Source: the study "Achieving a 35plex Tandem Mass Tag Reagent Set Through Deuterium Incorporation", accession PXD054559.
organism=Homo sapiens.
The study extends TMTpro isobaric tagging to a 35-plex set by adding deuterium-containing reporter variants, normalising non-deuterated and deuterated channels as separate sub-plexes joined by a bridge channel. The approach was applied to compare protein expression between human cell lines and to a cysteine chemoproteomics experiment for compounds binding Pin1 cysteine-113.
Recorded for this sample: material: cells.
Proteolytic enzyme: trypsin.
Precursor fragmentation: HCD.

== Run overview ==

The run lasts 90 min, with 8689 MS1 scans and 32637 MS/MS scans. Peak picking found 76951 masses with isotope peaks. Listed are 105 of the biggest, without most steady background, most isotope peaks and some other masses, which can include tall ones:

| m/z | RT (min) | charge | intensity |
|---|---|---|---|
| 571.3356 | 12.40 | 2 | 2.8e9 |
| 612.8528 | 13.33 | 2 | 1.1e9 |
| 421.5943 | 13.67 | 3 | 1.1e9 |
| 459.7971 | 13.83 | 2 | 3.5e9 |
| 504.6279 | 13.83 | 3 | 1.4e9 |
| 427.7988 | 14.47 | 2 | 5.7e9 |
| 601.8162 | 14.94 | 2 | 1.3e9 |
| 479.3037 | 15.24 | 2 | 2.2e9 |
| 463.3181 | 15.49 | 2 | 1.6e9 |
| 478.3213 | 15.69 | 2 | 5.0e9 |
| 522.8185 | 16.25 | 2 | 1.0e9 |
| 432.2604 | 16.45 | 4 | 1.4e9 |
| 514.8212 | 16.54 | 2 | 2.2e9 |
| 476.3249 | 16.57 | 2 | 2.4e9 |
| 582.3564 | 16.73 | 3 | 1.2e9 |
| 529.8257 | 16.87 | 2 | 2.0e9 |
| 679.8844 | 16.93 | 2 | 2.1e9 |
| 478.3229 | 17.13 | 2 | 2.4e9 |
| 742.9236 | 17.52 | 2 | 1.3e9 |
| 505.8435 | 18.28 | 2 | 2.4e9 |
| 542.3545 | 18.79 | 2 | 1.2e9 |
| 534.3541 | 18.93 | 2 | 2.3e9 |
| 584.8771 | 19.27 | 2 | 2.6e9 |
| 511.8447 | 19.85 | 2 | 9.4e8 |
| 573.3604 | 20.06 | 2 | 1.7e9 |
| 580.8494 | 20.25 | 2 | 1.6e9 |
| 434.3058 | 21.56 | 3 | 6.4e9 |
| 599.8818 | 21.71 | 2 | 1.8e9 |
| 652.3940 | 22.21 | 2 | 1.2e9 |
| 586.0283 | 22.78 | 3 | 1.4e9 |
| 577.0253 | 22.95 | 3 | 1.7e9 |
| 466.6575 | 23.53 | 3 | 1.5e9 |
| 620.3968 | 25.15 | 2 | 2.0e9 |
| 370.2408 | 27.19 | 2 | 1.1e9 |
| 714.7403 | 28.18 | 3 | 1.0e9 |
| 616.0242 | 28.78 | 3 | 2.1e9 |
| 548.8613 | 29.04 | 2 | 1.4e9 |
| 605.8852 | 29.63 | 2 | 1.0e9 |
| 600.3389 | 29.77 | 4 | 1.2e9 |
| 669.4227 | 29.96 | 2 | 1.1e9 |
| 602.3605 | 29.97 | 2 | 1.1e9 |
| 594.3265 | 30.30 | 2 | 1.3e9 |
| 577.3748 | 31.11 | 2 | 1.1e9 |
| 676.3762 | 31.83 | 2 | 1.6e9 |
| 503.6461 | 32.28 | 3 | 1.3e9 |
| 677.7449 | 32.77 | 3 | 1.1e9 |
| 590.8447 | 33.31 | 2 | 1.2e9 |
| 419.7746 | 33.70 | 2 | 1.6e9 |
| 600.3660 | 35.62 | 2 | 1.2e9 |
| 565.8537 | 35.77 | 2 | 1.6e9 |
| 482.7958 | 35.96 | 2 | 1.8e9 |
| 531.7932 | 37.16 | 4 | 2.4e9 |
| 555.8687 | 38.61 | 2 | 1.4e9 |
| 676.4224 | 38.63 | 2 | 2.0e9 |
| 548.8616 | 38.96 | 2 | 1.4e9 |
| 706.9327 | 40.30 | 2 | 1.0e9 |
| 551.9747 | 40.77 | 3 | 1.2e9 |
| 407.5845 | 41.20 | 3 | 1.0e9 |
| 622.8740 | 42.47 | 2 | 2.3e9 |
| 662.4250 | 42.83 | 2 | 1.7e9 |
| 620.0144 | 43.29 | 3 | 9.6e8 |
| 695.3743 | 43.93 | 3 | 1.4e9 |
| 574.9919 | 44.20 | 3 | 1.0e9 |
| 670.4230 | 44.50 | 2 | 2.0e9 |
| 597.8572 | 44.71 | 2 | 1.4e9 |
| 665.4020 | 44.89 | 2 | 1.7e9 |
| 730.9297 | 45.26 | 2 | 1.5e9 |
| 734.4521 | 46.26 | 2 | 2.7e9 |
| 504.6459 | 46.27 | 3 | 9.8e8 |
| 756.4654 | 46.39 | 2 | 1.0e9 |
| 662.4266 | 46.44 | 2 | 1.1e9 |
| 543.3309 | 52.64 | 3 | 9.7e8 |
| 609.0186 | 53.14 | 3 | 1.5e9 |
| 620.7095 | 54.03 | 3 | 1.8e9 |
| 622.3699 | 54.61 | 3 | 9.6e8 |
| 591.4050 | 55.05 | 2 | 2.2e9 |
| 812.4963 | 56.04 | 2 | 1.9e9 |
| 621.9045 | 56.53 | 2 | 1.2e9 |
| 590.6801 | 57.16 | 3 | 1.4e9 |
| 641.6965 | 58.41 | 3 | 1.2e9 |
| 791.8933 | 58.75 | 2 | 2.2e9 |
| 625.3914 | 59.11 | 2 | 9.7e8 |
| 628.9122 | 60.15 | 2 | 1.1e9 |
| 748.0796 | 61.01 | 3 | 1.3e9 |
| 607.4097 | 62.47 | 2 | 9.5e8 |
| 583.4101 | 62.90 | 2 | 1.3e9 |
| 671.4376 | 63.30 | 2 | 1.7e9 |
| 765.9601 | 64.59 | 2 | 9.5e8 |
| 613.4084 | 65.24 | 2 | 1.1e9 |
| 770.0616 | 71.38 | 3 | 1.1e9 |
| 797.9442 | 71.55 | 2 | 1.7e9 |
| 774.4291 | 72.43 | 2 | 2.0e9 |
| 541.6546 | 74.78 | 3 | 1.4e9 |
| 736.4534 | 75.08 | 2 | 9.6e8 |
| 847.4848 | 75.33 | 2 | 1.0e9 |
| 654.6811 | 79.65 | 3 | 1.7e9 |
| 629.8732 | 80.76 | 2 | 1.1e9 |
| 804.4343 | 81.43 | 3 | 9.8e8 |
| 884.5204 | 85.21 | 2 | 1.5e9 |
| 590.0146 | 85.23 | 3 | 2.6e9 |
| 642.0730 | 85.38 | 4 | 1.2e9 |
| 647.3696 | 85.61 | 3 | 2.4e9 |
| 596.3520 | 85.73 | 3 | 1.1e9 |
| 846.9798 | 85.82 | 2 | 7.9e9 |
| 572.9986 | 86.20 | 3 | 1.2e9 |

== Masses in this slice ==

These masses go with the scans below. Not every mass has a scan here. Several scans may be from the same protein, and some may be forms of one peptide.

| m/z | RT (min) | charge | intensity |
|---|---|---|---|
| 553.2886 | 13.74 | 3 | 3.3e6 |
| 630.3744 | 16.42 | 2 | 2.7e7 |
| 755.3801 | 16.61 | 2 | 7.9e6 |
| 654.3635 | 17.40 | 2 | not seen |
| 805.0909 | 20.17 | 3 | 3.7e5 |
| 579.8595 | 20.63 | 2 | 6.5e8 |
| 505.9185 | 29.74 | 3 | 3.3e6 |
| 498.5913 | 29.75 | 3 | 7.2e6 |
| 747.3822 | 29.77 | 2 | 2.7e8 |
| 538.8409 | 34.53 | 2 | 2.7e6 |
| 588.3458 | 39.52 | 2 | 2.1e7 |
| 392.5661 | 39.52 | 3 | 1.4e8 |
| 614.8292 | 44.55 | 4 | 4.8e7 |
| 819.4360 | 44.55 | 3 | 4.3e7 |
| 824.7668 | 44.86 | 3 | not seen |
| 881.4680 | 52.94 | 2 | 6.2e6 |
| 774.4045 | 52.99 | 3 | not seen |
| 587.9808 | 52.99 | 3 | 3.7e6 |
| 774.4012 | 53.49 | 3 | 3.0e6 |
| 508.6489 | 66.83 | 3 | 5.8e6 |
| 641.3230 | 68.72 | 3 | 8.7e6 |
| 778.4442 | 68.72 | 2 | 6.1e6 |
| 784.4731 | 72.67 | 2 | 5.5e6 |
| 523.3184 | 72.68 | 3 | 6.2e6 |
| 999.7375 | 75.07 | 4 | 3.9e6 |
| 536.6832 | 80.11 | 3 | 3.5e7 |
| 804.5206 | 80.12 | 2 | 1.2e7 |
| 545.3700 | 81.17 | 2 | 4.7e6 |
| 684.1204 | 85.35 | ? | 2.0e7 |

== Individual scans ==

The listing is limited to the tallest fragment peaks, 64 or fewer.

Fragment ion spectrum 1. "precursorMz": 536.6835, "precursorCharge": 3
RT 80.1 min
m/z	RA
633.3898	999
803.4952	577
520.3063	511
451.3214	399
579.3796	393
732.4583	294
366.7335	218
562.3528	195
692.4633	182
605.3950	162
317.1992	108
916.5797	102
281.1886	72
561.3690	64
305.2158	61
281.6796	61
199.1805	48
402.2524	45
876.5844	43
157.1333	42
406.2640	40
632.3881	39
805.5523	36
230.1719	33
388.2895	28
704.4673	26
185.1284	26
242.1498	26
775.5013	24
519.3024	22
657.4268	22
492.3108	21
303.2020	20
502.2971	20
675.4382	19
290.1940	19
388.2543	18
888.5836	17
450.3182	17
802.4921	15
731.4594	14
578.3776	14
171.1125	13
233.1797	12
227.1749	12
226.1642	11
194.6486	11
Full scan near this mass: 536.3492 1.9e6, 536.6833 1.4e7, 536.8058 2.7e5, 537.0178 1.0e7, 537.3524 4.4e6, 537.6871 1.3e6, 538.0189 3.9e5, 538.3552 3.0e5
Best match: [TMTpro]-TNIVALLQK[TMTpro] - 99%
Matched peaks: 157.13: int AL-CO; 171.11: int VA; 185.13: int AL; 199.18: int LL-CO; 226.16: y1²⁺; 227.17: int LL; 242.15: int LQ; 281.68: y2-NH3²⁺; 290.19: y2²⁺; 305.22: cleaved tag; 406.26: b1; 451.32: y1; 492.31: a2; 502.30: b2-H2O; 520.31: b2; 561.37: y2-H2O; 562.35: y2-NH3; 579.38: y2; 605.40: a3; 633.39: b3; 675.44: y3-NH3; 692.46: y3; 704.47: a4; 732.46: b4; 775.50: a5; 803.50: b5; 805.55: y4; 876.58: y5; 888.58: a6; 916.58: b6

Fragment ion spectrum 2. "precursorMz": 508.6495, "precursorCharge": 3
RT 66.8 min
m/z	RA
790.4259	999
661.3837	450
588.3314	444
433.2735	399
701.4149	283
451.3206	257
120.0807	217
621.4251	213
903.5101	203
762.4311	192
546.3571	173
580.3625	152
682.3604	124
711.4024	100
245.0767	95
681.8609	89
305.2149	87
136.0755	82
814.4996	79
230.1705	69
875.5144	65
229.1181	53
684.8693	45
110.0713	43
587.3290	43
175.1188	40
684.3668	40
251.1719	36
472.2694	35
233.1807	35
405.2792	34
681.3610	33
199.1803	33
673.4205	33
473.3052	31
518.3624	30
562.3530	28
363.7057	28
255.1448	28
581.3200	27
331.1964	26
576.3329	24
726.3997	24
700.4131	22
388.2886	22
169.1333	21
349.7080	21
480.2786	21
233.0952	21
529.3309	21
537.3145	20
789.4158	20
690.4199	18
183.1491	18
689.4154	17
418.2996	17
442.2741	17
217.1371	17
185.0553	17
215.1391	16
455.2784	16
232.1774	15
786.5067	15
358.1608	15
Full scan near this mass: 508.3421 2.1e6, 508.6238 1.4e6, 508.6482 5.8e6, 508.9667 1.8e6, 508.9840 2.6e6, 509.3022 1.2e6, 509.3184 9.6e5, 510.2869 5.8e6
Best match: [TMTpro]-QIDELLGK[TMTpro] - 98%
Matched peaks: 229.12: int ID; 245.08: int DE; 305.21: cleaved tag; 358.16: int IDE; 405.28: a1; 433.27: b1; 451.32: y1; 518.36: a2; 529.33: b2-NH3; 546.36: b2; 621.43: y3; 661.38: b3; 762.43: a4; 790.43: b4; 875.51: a5; 903.51: b5

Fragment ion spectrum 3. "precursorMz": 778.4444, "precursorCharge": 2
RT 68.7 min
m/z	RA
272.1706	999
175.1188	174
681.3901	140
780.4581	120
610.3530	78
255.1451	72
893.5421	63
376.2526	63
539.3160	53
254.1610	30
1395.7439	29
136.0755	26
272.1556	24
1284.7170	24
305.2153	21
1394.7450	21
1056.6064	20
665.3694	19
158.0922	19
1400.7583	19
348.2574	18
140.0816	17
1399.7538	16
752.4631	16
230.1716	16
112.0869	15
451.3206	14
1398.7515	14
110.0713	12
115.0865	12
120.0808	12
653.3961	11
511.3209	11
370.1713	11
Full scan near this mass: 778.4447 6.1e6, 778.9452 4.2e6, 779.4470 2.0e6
Best match: [TMTpro]-AYAAVLYIDPR - 99%
Matched peaks: 112.09: imm R-NH3; 136.08: imm Y; 158.09: y1-NH3; 175.12: y1; 254.16: y2-H2O; 255.15: y2-NH3; 272.17: y2; 305.22: cleaved tag; 348.26: a1; 370.17: y3-NH3; 376.25: b1; 511.32: a2; 539.32: b2; 610.35: b3; 653.40: a4; 681.39: b4; 752.46: a5; 780.46: b5; 893.54: b6; 1056.61: b7; 1284.72: b9

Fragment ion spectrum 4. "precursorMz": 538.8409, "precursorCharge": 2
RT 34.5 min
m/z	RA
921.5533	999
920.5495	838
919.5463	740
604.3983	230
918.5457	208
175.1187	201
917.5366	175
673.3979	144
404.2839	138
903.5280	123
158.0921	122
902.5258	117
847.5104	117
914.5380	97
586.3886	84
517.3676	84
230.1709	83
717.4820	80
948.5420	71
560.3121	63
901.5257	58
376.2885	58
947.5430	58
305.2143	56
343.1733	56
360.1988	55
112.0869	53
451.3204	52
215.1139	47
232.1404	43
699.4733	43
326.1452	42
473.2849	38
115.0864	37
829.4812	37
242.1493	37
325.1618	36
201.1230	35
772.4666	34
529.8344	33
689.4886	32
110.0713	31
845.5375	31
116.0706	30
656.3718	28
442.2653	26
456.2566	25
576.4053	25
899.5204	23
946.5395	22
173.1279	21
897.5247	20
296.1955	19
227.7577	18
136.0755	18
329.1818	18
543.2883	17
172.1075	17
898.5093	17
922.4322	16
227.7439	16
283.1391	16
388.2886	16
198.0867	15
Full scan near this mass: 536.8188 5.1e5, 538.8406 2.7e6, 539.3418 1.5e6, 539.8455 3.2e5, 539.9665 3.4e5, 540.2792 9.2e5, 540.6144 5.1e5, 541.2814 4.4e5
Best match: [TMTpro]-VLSLQGR - 95%
Matched peaks: 112.09: imm R-NH3; 158.09: y1-NH3; 175.12: y1; 215.11: y2-NH3; 232.14: y2; 305.21: cleaved tag; 329.18: int SLQ; 343.17: y3-NH3; 360.20: y3; 376.29: a1; 404.28: b1; 442.27: int LSLQ; 456.26: y4-NH3; 473.28: y4; 517.37: b2; 529.83: p-H2O²⁺; 543.29: y5-NH3; 560.31: y5; 576.41: a3; 586.39: b3-H2O; 604.40: b3; 656.37: y6-NH3; 673.40: y6; 689.49: a4; 699.47: b4-H2O; 717.48: b4; 845.54: b5

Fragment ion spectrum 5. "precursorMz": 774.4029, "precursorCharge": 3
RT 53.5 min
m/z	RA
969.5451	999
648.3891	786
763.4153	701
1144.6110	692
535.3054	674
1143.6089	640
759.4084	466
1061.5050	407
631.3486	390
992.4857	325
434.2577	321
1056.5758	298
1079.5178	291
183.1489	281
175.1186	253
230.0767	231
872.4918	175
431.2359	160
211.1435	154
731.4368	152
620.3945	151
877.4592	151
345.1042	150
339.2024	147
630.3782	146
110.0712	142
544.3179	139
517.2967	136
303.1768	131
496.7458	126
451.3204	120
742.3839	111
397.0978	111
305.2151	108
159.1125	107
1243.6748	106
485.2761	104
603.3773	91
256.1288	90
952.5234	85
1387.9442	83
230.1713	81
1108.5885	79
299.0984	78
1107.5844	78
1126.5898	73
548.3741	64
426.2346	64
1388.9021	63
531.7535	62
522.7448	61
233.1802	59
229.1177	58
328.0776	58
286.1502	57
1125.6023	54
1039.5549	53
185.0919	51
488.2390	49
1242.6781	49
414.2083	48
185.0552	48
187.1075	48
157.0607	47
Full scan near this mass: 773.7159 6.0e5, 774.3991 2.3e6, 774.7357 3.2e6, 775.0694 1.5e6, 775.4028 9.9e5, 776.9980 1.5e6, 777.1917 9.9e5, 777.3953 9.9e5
Best match: [TMTpro]-ETIDNN[Deamidated]SVSSPLQSLQQR - 98%
Matched peaks: 159.11: int SV-CO; 175.12: y1; 183.15: int PL-CO; 185.09: int SP; 187.11: int SV; 211.14: int PL; 229.12: int ID; 230.08: int DN; 286.15: y2-NH3; 303.18: y2; 305.22: cleaved tag; 339.20: int PLQ; 345.10: int DNN[Deamidated]; 414.21: y3-NH3; 426.23: int SPLQ; 431.24: y3; 434.26: b1; 485.28: y8²⁺; 517.30: b2-H2O; 535.31: b2; 544.32: y4; 620.39: a3; 630.38: b3-H2O; 631.35: y5; 648.39: b3; 742.38: y6-NH3; 759.41: y6; 763.42: b4; 872.49: y7; 877.46: b5; 952.52: y8-NH3; 969.55: y8; 992.49: b6; 1039.55: y9-NH3; 1056.58: y9; 1061.51: b7-H2O; 1079.52: b7; 1125.60: y10-H2O; 1126.59: y10-NH3; 1143.61: y10; 1144.61: y10 13C; 1242.68: y11

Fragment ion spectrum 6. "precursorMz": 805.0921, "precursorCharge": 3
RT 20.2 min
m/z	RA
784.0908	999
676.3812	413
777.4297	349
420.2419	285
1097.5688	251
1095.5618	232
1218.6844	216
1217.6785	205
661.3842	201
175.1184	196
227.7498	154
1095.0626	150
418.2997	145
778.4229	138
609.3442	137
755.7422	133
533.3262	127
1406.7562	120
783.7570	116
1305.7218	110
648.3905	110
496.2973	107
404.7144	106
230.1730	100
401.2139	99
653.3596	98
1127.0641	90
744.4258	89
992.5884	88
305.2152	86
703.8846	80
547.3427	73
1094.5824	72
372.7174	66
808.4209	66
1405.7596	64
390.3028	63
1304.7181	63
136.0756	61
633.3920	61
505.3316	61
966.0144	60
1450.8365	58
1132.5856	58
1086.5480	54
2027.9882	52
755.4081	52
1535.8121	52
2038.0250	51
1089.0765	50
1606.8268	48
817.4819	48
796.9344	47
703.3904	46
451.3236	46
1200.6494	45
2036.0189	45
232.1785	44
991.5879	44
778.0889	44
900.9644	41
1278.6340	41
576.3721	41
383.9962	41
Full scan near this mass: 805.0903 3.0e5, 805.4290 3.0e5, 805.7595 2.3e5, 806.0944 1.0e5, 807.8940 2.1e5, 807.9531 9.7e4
Best match: [TMTpro]-DIQM[Oxidation]AETSPEGTK[TMTpro]PER - 99%
Matched peaks: 175.12: y1; 305.22: cleaved tag; 401.21: y3; 420.24: b1; 496.30: y6²⁺; 505.33: a2; 533.33: b2; 609.34: y8²⁺; 633.39: a3; 661.38: b3; 703.39: y10²⁺; 744.43: b4-CH4SO; 783.76: p-CH4SO³⁺; 808.42: b4; 991.59: y6; 1132.59: b8-CH4SO; 1200.65: y8-NH3; 1217.68: y8; 1218.68: y8 13C; 1304.72: y9; 1405.76: y10

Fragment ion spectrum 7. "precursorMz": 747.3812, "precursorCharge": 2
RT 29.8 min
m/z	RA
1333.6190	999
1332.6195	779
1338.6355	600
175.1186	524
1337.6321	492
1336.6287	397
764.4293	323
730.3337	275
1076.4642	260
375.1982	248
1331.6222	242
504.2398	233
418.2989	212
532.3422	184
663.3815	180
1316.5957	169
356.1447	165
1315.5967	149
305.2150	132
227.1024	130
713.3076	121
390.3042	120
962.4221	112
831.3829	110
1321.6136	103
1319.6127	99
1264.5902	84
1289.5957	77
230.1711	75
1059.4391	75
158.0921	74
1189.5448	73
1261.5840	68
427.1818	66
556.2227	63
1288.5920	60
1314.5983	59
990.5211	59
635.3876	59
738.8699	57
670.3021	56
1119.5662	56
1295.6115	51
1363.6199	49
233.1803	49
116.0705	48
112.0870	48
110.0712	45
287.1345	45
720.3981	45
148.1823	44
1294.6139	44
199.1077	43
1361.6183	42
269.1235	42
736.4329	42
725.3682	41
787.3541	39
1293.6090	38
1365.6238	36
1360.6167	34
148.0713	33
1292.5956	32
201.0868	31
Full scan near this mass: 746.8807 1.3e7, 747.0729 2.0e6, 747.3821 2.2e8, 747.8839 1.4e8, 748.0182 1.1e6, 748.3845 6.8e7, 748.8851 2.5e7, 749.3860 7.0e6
Best match: [TMTpro]-LNMTPEEAER - 99%
Matched peaks: 112.09: imm R-NH3; 158.09: y1-NH3; 175.12: y1; 287.13: y2-NH3; 305.22: cleaved tag; 356.14: int PEE; 375.20: y3; 390.30: a1; 418.30: b1; 427.18: int PEEA; 504.24: y4; 532.34: b2; 556.22: int PEEAE; 635.39: a3; 663.38: b3; 713.31: y6-NH3; 730.33: y6; 736.43: a4; 738.87: p-NH3²⁺; 764.43: b4; 831.38: y7; 962.42: y8; 990.52: b6; 1059.44: y9-NH3; 1076.46: y9; 1119.57: b7

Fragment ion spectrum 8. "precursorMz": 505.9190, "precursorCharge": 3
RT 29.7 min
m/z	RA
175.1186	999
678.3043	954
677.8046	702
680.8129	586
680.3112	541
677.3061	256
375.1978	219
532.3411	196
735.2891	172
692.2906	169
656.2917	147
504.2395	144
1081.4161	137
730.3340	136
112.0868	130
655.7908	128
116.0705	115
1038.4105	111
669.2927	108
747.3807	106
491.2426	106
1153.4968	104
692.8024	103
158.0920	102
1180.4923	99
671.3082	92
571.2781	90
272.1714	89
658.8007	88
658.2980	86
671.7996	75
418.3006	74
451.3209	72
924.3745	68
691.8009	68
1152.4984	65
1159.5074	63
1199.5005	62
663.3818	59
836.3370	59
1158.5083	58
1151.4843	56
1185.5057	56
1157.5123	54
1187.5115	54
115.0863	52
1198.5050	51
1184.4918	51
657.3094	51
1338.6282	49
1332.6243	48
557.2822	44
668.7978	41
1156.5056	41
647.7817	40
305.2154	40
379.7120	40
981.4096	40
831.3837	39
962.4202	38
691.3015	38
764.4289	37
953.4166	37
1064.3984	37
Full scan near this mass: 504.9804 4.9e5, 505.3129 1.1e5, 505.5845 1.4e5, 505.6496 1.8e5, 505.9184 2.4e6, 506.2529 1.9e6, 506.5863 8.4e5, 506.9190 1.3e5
Against scan 7, the neutral mass is about 21.99 Da heavier. Recurring here: scan 7's b1, b2, b3, b4, y1, y3 and y4.
Best match: [TMTpro]-LNMTPEEAER + a sodium ion in place of a proton (+21.982 Da) (site open) - 90%
Matched peaks: 112.09: imm R-NH3; 158.09: y1-NH3; 175.12: y1; 305.22: cleaved tag; 375.20: y3; 418.30: b1; 504.24: y4; 532.34: b2; 663.38: b3; 735.29: y6-NH3; 764.43: b4; 836.34: y7-NH3; 1081.42: y9-NH3

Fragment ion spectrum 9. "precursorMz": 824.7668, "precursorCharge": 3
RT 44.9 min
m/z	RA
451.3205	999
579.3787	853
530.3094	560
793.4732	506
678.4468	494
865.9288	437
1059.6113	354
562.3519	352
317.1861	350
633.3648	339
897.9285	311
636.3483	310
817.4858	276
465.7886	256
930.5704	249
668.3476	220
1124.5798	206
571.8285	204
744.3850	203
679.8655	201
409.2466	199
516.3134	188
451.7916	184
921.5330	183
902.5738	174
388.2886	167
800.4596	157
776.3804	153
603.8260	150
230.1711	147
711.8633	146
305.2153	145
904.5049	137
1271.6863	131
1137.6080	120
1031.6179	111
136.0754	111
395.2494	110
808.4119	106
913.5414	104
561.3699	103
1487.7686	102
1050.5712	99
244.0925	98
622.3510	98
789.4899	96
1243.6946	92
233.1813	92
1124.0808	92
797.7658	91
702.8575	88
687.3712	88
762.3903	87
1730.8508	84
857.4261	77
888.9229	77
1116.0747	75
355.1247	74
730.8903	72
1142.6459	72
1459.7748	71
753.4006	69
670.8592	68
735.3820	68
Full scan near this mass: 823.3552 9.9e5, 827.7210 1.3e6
Best match: [TMTpro]-RGDALIEM[Oxidation]ESEQDVQK[TMTpro] - 99%
Matched peaks: 244.09: int QD; 305.22: cleaved tag; 317.19: b3²⁺; 409.25: b5²⁺; 451.32: y1; 465.79: b6²⁺; 530.31: b7²⁺; 561.37: y2-H2O; 562.35: y2-NH3; 579.38: y2; 603.83: b8²⁺; 633.36: b3; 668.35: b9²⁺; 678.45: y3; 687.37: b4-NH3; 702.86: b10-H2O²⁺; 711.86: b10²⁺; 776.38: b11²⁺; 789.49: a5; 793.47: y4; 800.46: b5-NH3; 817.49: b5; 888.92: b13-H2O²⁺; 897.93: b13²⁺; 902.57: a6; 904.50: y5-NH3; 913.54: b6-NH3; 921.53: y5; 930.57: b6; 1031.62: a7; 1050.57: y6; 1059.61: b7; 1137.61: y7; 1142.65: b8-CH4SO; 1271.69: b9-CH4SO; 1487.77: b11-CH4SO; 1730.85: b13-CH4SO

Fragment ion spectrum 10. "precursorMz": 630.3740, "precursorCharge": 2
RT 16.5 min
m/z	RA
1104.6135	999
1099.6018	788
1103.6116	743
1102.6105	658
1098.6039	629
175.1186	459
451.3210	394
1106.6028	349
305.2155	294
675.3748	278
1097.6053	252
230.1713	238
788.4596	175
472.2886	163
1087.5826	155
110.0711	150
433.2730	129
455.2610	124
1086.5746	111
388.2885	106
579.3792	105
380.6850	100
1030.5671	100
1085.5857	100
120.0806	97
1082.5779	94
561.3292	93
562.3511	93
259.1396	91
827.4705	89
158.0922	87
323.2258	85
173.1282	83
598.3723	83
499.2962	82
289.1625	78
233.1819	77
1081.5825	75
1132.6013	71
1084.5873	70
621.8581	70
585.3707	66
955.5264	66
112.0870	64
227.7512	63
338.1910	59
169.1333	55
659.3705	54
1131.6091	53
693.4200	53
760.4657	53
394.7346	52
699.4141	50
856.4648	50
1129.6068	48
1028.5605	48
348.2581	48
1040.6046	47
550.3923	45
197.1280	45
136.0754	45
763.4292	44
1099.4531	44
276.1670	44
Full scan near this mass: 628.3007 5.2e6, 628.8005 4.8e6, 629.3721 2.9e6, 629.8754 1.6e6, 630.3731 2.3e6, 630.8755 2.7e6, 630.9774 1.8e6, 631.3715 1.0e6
Best match: [TMTpro]-QQNLPVTR - 99%
Matched peaks: 112.09: imm R-NH3; 158.09: y1-NH3; 175.12: y1; 259.14: y2-NH3; 276.17: y2; 305.22: cleaved tag; 433.27: b1; 455.26: y4-NH3; 472.29: y4; 561.33: b2; 585.37: y5; 621.86: p-NH3²⁺; 675.37: b3; 699.41: y6; 760.47: a4; 788.46: b4; 827.47: y7

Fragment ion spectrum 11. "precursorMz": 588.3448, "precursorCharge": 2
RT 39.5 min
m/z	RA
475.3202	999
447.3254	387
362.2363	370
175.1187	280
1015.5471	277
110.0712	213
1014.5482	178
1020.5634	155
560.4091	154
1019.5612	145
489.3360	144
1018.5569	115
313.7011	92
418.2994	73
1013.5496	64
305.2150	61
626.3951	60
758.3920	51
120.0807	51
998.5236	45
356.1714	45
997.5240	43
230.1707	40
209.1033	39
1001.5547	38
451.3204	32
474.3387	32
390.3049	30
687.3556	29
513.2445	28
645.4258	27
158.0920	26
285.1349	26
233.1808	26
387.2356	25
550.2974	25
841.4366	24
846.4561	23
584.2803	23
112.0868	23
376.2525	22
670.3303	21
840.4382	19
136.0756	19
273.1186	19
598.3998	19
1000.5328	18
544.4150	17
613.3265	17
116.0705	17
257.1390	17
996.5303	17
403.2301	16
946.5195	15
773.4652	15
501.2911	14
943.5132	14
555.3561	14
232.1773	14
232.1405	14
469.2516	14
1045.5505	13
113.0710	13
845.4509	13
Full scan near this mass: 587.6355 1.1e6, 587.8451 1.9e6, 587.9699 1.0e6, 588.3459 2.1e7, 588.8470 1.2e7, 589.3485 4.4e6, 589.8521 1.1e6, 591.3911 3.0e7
Best match: [TMTpro]-IAHFLDR - 98%
Matched peaks: 110.07: imm H; 112.09: imm R-NH3; 120.08: imm F; 158.09: y1-NH3; 175.12: y1; 273.12: y2-NH3; 305.22: cleaved tag; 356.17: int AHF; 387.24: b4²⁺; 390.30: a1; 403.23: y3; 418.30: b1; 489.34: b2; 501.29: b6²⁺; 513.24: int HFLD; 550.30: y4; 598.40: a3; 626.40: b3; 670.33: y5-NH3; 687.36: y5; 758.39: y6; 773.47: b4

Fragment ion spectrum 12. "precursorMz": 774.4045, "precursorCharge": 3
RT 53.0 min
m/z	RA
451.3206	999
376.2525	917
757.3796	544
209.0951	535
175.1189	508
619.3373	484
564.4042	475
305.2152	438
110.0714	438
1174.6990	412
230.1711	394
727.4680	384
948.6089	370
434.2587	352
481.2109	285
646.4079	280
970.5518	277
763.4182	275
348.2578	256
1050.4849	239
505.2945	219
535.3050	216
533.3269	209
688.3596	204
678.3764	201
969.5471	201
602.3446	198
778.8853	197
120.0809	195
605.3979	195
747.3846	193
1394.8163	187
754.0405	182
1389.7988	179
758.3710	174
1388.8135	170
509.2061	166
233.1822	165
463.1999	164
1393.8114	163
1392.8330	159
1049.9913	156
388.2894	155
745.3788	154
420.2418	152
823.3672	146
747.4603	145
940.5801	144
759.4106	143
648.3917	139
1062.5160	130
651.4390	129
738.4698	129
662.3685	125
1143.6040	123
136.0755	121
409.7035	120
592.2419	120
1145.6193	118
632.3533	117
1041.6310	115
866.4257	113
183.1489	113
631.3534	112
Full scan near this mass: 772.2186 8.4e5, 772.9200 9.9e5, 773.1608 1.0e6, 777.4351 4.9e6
Best match: [TMTpro]-ETIDNN[Deamidated]SVSSPLQSLQQR - 45%; alternatively [TMTpro]-ETIDN[Deamidated]NSVSSPLQSLQQR - 25%; alternatively [TMTpro]-ETIDNNSVSSPLQSLQQR isolated at M+1 - 15%
Matched peaks (first sequence): 175.12: y1; 305.22: cleaved tag; 434.26: b1; 535.31: b2; 631.35: y5; 648.39: b3; 759.41: y6; 763.42: b4; 969.55: y8; 1143.60: y10

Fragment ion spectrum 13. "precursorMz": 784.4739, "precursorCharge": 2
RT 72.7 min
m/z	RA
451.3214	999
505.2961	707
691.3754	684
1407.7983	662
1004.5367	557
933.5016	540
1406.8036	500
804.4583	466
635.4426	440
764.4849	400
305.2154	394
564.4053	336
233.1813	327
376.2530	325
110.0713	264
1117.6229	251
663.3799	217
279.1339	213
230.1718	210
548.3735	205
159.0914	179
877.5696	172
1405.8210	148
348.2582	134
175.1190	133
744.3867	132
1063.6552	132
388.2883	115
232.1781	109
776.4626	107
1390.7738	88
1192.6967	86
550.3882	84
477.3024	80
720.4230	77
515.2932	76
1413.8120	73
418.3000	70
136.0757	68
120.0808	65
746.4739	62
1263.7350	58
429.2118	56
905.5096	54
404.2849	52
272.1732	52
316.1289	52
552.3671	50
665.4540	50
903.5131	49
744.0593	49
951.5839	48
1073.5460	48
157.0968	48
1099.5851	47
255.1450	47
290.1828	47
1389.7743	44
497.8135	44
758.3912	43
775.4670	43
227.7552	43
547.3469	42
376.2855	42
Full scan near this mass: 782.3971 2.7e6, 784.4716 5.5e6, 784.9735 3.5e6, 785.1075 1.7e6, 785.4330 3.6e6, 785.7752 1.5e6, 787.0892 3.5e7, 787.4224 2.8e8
Best match: [TMTpro]-AEWIEAIK[TMTpro] - 99%
Matched peaks: 159.09: imm W; 305.22: cleaved tag; 316.13: int EW; 348.26: a1; 376.25: b1; 429.21: int EWI; 451.32: y1; 477.30: a2; 505.30: b2; 564.41: y2; 635.44: y3; 663.38: a3; 691.38: b3; 746.47: y4-H2O; 764.48: y4; 775.47: p-H2O²⁺; 776.46: a4; 804.46: b4; 877.57: y5; 905.51: a5; 933.50: b5; 1004.54: b6; 1063.66: y6; 1117.62: b7; 1192.70: y7

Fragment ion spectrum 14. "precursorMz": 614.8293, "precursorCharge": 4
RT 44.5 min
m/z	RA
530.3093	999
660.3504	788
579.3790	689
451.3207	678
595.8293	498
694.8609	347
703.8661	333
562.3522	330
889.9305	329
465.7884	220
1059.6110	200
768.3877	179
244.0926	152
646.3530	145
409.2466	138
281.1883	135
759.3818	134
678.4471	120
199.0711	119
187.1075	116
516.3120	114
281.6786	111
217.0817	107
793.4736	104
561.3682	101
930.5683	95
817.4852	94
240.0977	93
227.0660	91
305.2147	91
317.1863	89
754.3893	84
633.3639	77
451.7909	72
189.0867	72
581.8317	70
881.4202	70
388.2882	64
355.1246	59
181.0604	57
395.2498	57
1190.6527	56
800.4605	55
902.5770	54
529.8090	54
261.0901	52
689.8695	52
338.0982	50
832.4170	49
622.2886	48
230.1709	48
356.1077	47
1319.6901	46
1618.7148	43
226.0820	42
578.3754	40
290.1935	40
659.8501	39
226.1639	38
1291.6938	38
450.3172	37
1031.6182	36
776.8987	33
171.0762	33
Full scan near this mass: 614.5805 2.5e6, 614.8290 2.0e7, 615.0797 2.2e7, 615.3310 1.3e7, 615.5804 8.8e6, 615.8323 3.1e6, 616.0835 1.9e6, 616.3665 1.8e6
Compared with scan 9, the neutral mass is about 15.99 Da lighter. The peaks in common include that scan's b6, b6²⁺, b7, b7²⁺, y1, y2, y3 and y4. Shifted by that mass, divided by the ion's charge: scan 9's b8²⁺ to 595.83, b9²⁺ to 660.35, b10²⁺ to 703.87, b11²⁺ to 768.39, b13²⁺ to 889.93.
Best match: [TMTpro]-RGDALIEMESEQDVQK[TMTpro] - 99%
Matched peaks: 189.09: int ES-CO; 199.07: int ES-H2O; 217.08: int ES; 226.16: y1²⁺; 244.09: int QD; 261.09: int EM; 281.68: y2-NH3²⁺; 290.19: y2²⁺; 305.21: cleaved tag; 317.19: b3²⁺; 409.25: b5²⁺; 451.32: y1; 465.79: b6²⁺; 530.31: b7²⁺; 561.37: y2-H2O; 562.35: y2-NH3; 579.38: y2; 595.83: b8²⁺; 633.36: b3; 660.35: b9²⁺; 678.45: y3; 694.86: b10-H2O²⁺; 703.87: b10²⁺; 759.38: b11-H2O²⁺; 768.39: b11²⁺; 793.47: y4; 800.46: b5-NH3; 817.49: b5; 832.42: b12²⁺; 881.42: b13-NH3²⁺; 889.93: b13²⁺; 902.58: a6; 930.57: b6; 1031.62: a7; 1059.61: b7; 1190.65: b8; 1291.69: a9; 1319.69: b9

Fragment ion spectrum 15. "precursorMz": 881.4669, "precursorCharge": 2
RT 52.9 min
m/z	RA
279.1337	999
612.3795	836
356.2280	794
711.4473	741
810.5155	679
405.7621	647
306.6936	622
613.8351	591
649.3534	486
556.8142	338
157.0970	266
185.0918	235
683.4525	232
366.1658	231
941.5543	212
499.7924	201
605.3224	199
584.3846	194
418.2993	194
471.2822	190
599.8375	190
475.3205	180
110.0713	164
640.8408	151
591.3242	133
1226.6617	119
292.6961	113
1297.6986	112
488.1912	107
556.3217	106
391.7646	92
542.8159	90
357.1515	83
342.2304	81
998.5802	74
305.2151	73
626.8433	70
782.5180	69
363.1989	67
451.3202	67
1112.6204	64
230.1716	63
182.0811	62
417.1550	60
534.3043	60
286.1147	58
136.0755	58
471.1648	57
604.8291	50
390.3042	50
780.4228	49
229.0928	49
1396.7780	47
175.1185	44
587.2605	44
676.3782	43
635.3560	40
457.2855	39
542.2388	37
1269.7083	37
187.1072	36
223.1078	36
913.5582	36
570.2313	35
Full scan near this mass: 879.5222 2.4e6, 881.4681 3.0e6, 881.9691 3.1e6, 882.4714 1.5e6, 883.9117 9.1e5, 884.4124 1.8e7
Best match: [TMTpro]-LGHVVMGNNAVSPY - 99%
Matched peaks: 110.07: imm H; 136.08: imm Y; 157.10: int SP-CO; 182.08: y1; 185.09: int SP; 187.11: int VS; 229.09: int NN; 279.13: y2; 286.11: int GNN; 305.22: cleaved tag; 357.15: int GNNA; 366.17: y3; 390.30: a1; 417.16: int MGNN; 418.30: b1; 475.32: b2; 499.79: b7²⁺; 556.81: b8²⁺; 584.38: a3; 604.83: b9-H2O²⁺; 605.32: b9-NH3²⁺; 612.38: b3; 613.84: b9²⁺; 640.84: b10-NH3²⁺; 649.35: b10²⁺; 683.45: a4; 711.45: b4; 782.52: a5; 810.52: b5; 913.56: a6; 941.55: b6; 998.58: b7; 1112.62: b8; 1226.66: b9; 1269.71: a10; 1297.70: b10; 1396.78: b11

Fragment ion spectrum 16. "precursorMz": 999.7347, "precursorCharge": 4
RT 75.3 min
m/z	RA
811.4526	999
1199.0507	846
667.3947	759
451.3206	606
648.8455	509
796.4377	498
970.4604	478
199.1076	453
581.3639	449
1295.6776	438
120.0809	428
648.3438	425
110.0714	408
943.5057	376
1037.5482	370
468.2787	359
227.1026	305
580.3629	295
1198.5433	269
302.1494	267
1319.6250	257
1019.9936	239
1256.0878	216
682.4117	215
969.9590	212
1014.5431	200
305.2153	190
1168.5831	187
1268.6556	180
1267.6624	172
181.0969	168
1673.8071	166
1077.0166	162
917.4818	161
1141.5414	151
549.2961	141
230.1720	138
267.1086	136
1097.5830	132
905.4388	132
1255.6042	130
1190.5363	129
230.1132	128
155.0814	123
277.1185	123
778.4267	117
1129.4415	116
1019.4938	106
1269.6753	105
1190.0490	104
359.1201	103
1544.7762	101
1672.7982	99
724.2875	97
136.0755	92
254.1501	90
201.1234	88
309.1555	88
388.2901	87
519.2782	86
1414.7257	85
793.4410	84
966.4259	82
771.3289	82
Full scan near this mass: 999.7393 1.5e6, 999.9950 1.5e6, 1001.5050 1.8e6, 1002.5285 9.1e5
Best match: [TMTpro]-YITEPEMVFEEHEVNEDIQPM[Oxidation]TAFESEK[TMTpro] - 99%
Matched peaks: 110.07: imm H; 120.08: imm F; 136.08: imm Y; 199.11: int EP-CO; 227.10: int EP; 267.11: int EH; 277.12: int FE; 305.22: cleaved tag; 359.12: int NED; 451.32: y1; 468.28: b1; 549.30: y7-H2O²⁺; 580.36: y2; 581.36: b2; 667.39: y3; 682.41: b3; 778.43: y4-H2O; 793.44: b4-H2O; 796.44: y4; 811.45: b4; 905.44: b12²⁺; 943.51: y5; 969.96: b13²⁺; 970.46: b13²⁺ 13C; 1014.54: y6; 1019.49: b14²⁺; 1019.99: b14²⁺ 13C; 1037.55: b6; 1097.58: y7-H2O; 1168.58: b7; 1198.54: b17²⁺; 1267.66: b8; 1268.66: b8 13C; 1295.68: y9-CH4SO; 1414.73: b9; 1672.80: b11; 1673.81: b11 13C

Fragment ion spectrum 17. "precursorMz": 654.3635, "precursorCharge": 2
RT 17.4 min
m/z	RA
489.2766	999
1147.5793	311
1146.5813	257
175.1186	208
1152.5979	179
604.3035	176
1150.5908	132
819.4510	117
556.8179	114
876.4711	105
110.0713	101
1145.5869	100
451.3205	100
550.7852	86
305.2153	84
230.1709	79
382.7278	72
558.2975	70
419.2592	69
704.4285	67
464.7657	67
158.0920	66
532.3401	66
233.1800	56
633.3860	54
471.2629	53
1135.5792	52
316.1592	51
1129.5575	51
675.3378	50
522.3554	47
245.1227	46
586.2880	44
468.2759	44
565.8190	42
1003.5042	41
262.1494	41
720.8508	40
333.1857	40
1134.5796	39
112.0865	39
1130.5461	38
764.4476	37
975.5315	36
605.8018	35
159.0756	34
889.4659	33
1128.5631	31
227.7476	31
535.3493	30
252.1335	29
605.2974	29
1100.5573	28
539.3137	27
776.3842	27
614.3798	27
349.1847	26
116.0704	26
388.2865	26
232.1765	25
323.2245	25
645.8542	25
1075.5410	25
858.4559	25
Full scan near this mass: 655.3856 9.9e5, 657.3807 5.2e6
Best match: [TMTpro]-NLTAN[Deamidated]GVASR - 99%
Matched peaks: 112.09: imm R-NH3; 158.09: y1-NH3; 159.08: int AS; 175.12: y1; 245.12: y2-NH3; 262.15: y2; 305.22: cleaved tag; 316.16: y3-NH3; 333.19: y3; 419.26: b1; 471.26: y5-H2O; 489.28: y5; 532.34: b2; 586.29: y6-H2O; 604.30: y6; 633.39: b3; 645.85: p-NH3²⁺; 675.34: y7; 704.43: b4; 776.38: y8; 819.45: b5; 858.46: b6-H2O; 876.47: b6; 889.47: y9; 975.53: b7

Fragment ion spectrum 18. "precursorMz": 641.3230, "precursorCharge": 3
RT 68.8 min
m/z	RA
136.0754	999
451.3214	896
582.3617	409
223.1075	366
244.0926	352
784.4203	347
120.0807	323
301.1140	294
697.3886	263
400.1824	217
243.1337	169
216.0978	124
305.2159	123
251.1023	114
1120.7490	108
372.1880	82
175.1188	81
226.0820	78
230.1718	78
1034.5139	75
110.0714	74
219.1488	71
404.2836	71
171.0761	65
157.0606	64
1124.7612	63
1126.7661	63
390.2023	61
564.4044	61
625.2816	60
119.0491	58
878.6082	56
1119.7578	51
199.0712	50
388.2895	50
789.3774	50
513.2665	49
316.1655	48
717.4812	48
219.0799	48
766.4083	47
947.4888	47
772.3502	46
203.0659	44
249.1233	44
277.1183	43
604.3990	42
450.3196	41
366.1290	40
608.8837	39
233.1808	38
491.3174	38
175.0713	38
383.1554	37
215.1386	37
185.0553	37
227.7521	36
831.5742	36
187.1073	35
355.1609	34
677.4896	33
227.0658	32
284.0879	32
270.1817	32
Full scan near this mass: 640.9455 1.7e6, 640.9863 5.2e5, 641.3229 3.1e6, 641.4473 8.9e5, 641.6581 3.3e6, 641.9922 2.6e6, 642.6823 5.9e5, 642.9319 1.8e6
Best match: NEGVIEFVSYSDMK[TMTpro] - 99%
Matched peaks: 120.08: imm F; 136.08: imm Y; 175.07: int SD-CO; 185.06: int SD-H2O; 187.11: int VS; 203.07: int SD; 215.14: int IE-CO; 216.10: a2; 223.11: int SY-CO; 226.08: b2-H2O; 227.07: b2-NH3; 243.13: int IE; 244.09: b2; 249.12: int EF-CO; 251.10: int SY; 270.18: int GVI; 277.12: int EF; 284.09: b3-NH3; 301.11: b3; 305.22: cleaved tag; 366.13: int YSD; 372.19: a4; 383.16: b4-NH3; 390.20: int IEF; 400.18: b4; 451.32: y1; 513.27: b5; 582.36: y2; 625.28: b6-NH3; 697.39: y3; 766.41: y4-H2O; 772.35: b7-NH3; 784.42: y4; 789.38: b7; 947.49: y5; 1034.51: y6

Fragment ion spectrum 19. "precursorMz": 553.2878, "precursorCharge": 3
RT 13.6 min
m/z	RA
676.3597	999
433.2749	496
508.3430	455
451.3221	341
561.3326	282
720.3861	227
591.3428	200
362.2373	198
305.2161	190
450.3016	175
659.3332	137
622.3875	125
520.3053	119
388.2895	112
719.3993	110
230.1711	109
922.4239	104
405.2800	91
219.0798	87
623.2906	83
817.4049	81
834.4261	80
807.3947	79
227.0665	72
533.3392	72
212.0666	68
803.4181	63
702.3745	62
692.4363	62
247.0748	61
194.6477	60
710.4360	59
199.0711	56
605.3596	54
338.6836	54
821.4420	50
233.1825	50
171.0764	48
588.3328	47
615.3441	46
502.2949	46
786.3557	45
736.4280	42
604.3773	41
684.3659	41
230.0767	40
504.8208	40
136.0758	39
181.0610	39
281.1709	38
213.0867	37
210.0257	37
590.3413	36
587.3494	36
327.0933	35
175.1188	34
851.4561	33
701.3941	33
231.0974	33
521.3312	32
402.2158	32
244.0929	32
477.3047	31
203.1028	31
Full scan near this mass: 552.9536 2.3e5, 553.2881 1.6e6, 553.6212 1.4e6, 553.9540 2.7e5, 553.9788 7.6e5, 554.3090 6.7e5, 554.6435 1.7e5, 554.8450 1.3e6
Best match: [TMTpro]-GAQDMDNNGK[TMTpro] - 99%
Matched peaks: 219.08: int DM-CO; 230.08: int DN; 244.09: int QD; 247.07: int DM; 305.22: cleaved tag; 362.24: b1; 405.28: a2; 433.27: b2; 451.32: y1; 508.34: y2; 533.34: a3; 561.33: b3; 604.38: y3-H2O; 605.36: y3-NH3; 622.39: y3; 659.33: b4-NH3; 676.36: b4; 719.40: y4-NH3; 736.43: y4; 807.39: b5; 834.43: y5-NH3; 851.46: y5; 922.42: b6

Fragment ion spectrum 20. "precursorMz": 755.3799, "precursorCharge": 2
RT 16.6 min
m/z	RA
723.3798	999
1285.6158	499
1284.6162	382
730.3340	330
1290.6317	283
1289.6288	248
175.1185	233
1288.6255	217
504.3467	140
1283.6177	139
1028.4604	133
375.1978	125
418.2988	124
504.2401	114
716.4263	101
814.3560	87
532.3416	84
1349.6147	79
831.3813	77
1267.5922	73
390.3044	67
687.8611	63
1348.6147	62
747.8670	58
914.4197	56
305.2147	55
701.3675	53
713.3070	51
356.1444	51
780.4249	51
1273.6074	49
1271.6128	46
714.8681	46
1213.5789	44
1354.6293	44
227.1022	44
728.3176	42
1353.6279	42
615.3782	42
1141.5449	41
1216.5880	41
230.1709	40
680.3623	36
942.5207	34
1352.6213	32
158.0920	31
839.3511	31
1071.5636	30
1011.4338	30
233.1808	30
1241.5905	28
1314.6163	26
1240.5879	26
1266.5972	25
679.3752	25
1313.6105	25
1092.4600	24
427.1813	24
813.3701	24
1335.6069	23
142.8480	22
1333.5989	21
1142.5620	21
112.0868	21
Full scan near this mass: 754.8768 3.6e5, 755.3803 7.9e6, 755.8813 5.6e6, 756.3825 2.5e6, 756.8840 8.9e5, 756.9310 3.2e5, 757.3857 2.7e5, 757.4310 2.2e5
Compared with scan 7, this peptide measures about 16.00 Da heavier. Shared peaks include scan 7's b1, b2, y1, y3, y4, y6 and y7. Moved by the same mass: scan 7's b3 to 679.38, b4 to 780.42, y9 to 1092.46.
Best match: [TMTpro]-LNM[Oxidation]TPEEAER - 99%
Matched peaks: 112.09: imm R-NH3; 158.09: y1-NH3; 175.12: y1; 305.21: cleaved tag; 356.14: int PEE; 375.20: y3; 390.30: a1; 418.30: b1; 427.18: int PEEA; 504.24: y4; 504.35: a2; 532.34: b2; 615.38: b3-CH4SO; 679.38: b3; 713.31: y6-NH3; 716.43: b4-CH4SO; 723.38: p-CH4SO²⁺; 730.33: y6; 780.42: b4; 813.37: y7-H2O; 814.36: y7-NH3; 831.38: y7; 914.42: y8-CH4SO; 942.52: b6-CH4SO; 1028.46: y9-CH4SO; 1071.56: b7-CH4SO; 1092.46: y9

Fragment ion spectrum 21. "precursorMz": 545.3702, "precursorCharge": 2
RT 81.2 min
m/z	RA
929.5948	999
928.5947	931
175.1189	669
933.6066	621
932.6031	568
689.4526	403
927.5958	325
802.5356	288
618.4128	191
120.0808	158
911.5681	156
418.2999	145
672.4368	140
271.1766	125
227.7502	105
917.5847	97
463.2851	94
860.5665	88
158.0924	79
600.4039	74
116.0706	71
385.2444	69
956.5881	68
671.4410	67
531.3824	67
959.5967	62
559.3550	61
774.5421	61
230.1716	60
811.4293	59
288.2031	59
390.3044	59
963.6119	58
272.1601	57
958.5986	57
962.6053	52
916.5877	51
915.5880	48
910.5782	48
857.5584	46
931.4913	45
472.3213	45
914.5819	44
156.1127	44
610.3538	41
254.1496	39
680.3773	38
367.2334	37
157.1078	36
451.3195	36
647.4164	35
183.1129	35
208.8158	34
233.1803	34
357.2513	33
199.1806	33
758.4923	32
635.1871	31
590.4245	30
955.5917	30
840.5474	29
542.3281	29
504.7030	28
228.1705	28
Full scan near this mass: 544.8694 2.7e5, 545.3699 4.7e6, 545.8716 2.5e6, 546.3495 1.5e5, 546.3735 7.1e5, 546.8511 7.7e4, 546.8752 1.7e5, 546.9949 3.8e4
Best match: [TMTpro]-LLSALIR - 55%; alternatively [TMTpro]-LLSAILR - 30%; alternatively [TMTpro]-ILSAILR - 5%; alternatively [TMTpro]-IISAILR - 5%
Matched peaks (first sequence): 157.11: y1-H2O; 158.09: y1-NH3; 175.12: y1; 254.15: int LSA-H2O; 271.18: y2-NH3; 272.16: int LSA; 288.20: y2; 385.24: int LSAL; 390.30: a1; 418.30: b1; 472.32: y4; 531.38: b2; 542.33: y5-NH3; 559.36: y5; 590.42: a3; 600.40: b3-H2O; 618.41: b3; 671.44: b4-H2O; 672.44: y6; 689.45: b4; 774.54: a5; 802.54: b5

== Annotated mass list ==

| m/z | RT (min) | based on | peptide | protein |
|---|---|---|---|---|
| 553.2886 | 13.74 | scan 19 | [TMTpro]-GAQDMDNNGK[TMTpro] | ARID4B |
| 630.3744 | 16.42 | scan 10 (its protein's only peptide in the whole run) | [TMTpro]-QQNLPVTR | SCFD1 (rests on one peptide) |
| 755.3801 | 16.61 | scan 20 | [TMTpro]-LNM[Oxidation]TPEEAER | EIF3E |
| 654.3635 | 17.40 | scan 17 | [TMTpro]-NLTAN[Deamidated]GVASR | XPO4 |
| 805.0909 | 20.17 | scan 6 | [TMTpro]-DIQM[Oxidation]AETSPEGTK[TMTpro]PER | MORC2 |
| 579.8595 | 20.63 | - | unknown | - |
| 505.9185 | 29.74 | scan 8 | [TMTpro]-LNMTPEEAER, carrying a sodium ion in place of a proton (+21.982 Da) at an undetermined site | EIF3E |
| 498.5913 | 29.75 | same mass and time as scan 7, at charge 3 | [TMTpro]-LNMTPEEAER | EIF3E |
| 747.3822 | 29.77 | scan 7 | [TMTpro]-LNMTPEEAER | EIF3E |
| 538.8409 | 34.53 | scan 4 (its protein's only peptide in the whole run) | [TMTpro]-VLSLQGR | MINDY1 (rests on one peptide) |
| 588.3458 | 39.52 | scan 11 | [TMTpro]-IAHFLDR | EIF3E |
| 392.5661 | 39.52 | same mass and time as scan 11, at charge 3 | [TMTpro]-IAHFLDR | EIF3E |
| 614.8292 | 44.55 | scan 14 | [TMTpro]-RGDALIEMESEQDVQK[TMTpro] | GRSF1 |
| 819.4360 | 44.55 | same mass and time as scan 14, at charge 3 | [TMTpro]-RGDALIEMESEQDVQK[TMTpro] | GRSF1 |
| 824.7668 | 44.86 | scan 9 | [TMTpro]-RGDALIEM[Oxidation]ESEQDVQK[TMTpro] | GRSF1 |
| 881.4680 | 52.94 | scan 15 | [TMTpro]-LGHVVMGNNAVSPY | EIF3E |
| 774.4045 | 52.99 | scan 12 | [TMTpro]-ETIDNN[Deamidated]SVSSPLQSLQQR (modification uncertain) | EIF3E |
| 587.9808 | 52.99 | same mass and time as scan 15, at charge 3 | [TMTpro]-LGHVVMGNNAVSPY | EIF3E |
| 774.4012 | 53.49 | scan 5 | [TMTpro]-ETIDNN[Deamidated]SVSSPLQSLQQR | EIF3E |
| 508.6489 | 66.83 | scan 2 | [TMTpro]-QIDELLGK[TMTpro] | ARID4B |
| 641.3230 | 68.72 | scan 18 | NEGVIEFVSYSDMK[TMTpro] | SRSF4 |
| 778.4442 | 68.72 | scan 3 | [TMTpro]-AYAAVLYIDPR | MORC2 |
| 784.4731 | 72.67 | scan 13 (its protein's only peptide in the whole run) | [TMTpro]-AEWIEAIK[TMTpro] | PLEK2 (rests on one peptide) |
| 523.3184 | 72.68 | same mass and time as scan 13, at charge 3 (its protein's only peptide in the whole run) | [TMTpro]-AEWIEAIK[TMTpro] | PLEK2 (rests on one peptide) |
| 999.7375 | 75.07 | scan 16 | [TMTpro]-YITEPEMVFEEHEVNEDIQPM[Oxidation]TAFESEK[TMTpro] | GRSF1 |
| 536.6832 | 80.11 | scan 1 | [TMTpro]-TNIVALLQK[TMTpro] | MORC2 |
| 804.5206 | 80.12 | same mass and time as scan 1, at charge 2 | [TMTpro]-TNIVALLQK[TMTpro] | MORC2 |
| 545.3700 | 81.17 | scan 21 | [TMTpro]-LLSALIR (I or L uncertain) | XPO4 (or a close relative) |
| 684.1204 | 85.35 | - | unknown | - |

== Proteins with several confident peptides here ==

- Scans 1, 3 and 6: 3 peptides of ATPase MORC2 (MORC2, Q9Y6X9). These scans cover residues 222-237, 242-252 and 999-1007 of its 1032 residues.
- Scans 2 and 19: 2 peptides of AT-rich interactive domain-containing protein 4B (ARID4B, Q4LE39). These scans cover residues 168-175 and 724-733 of its 1312 residues.
- Scans 5, 7, 8, 11, 12, 15 and 20: 4 peptides of Eukaryotic translation initiation factor 3 subunit E (EIF3E, P60228). These scans cover residues 10-16, 194-211, 360-369 and 388-401 of its 445 residues.
- Scans 9, 14 and 16: 2 peptides of G-rich sequence factor 1 (GRSF1, Q12849). These scans cover residues 193-208 and 349-376 of its 480 residues.
- Scans 17 and 21: 2 peptides of Exportin-4 (XPO4, Q9C0E2). These scans cover residues 449-458 and 607-613 of its 1151 residues. 1 of the peptides could also come from a close relative.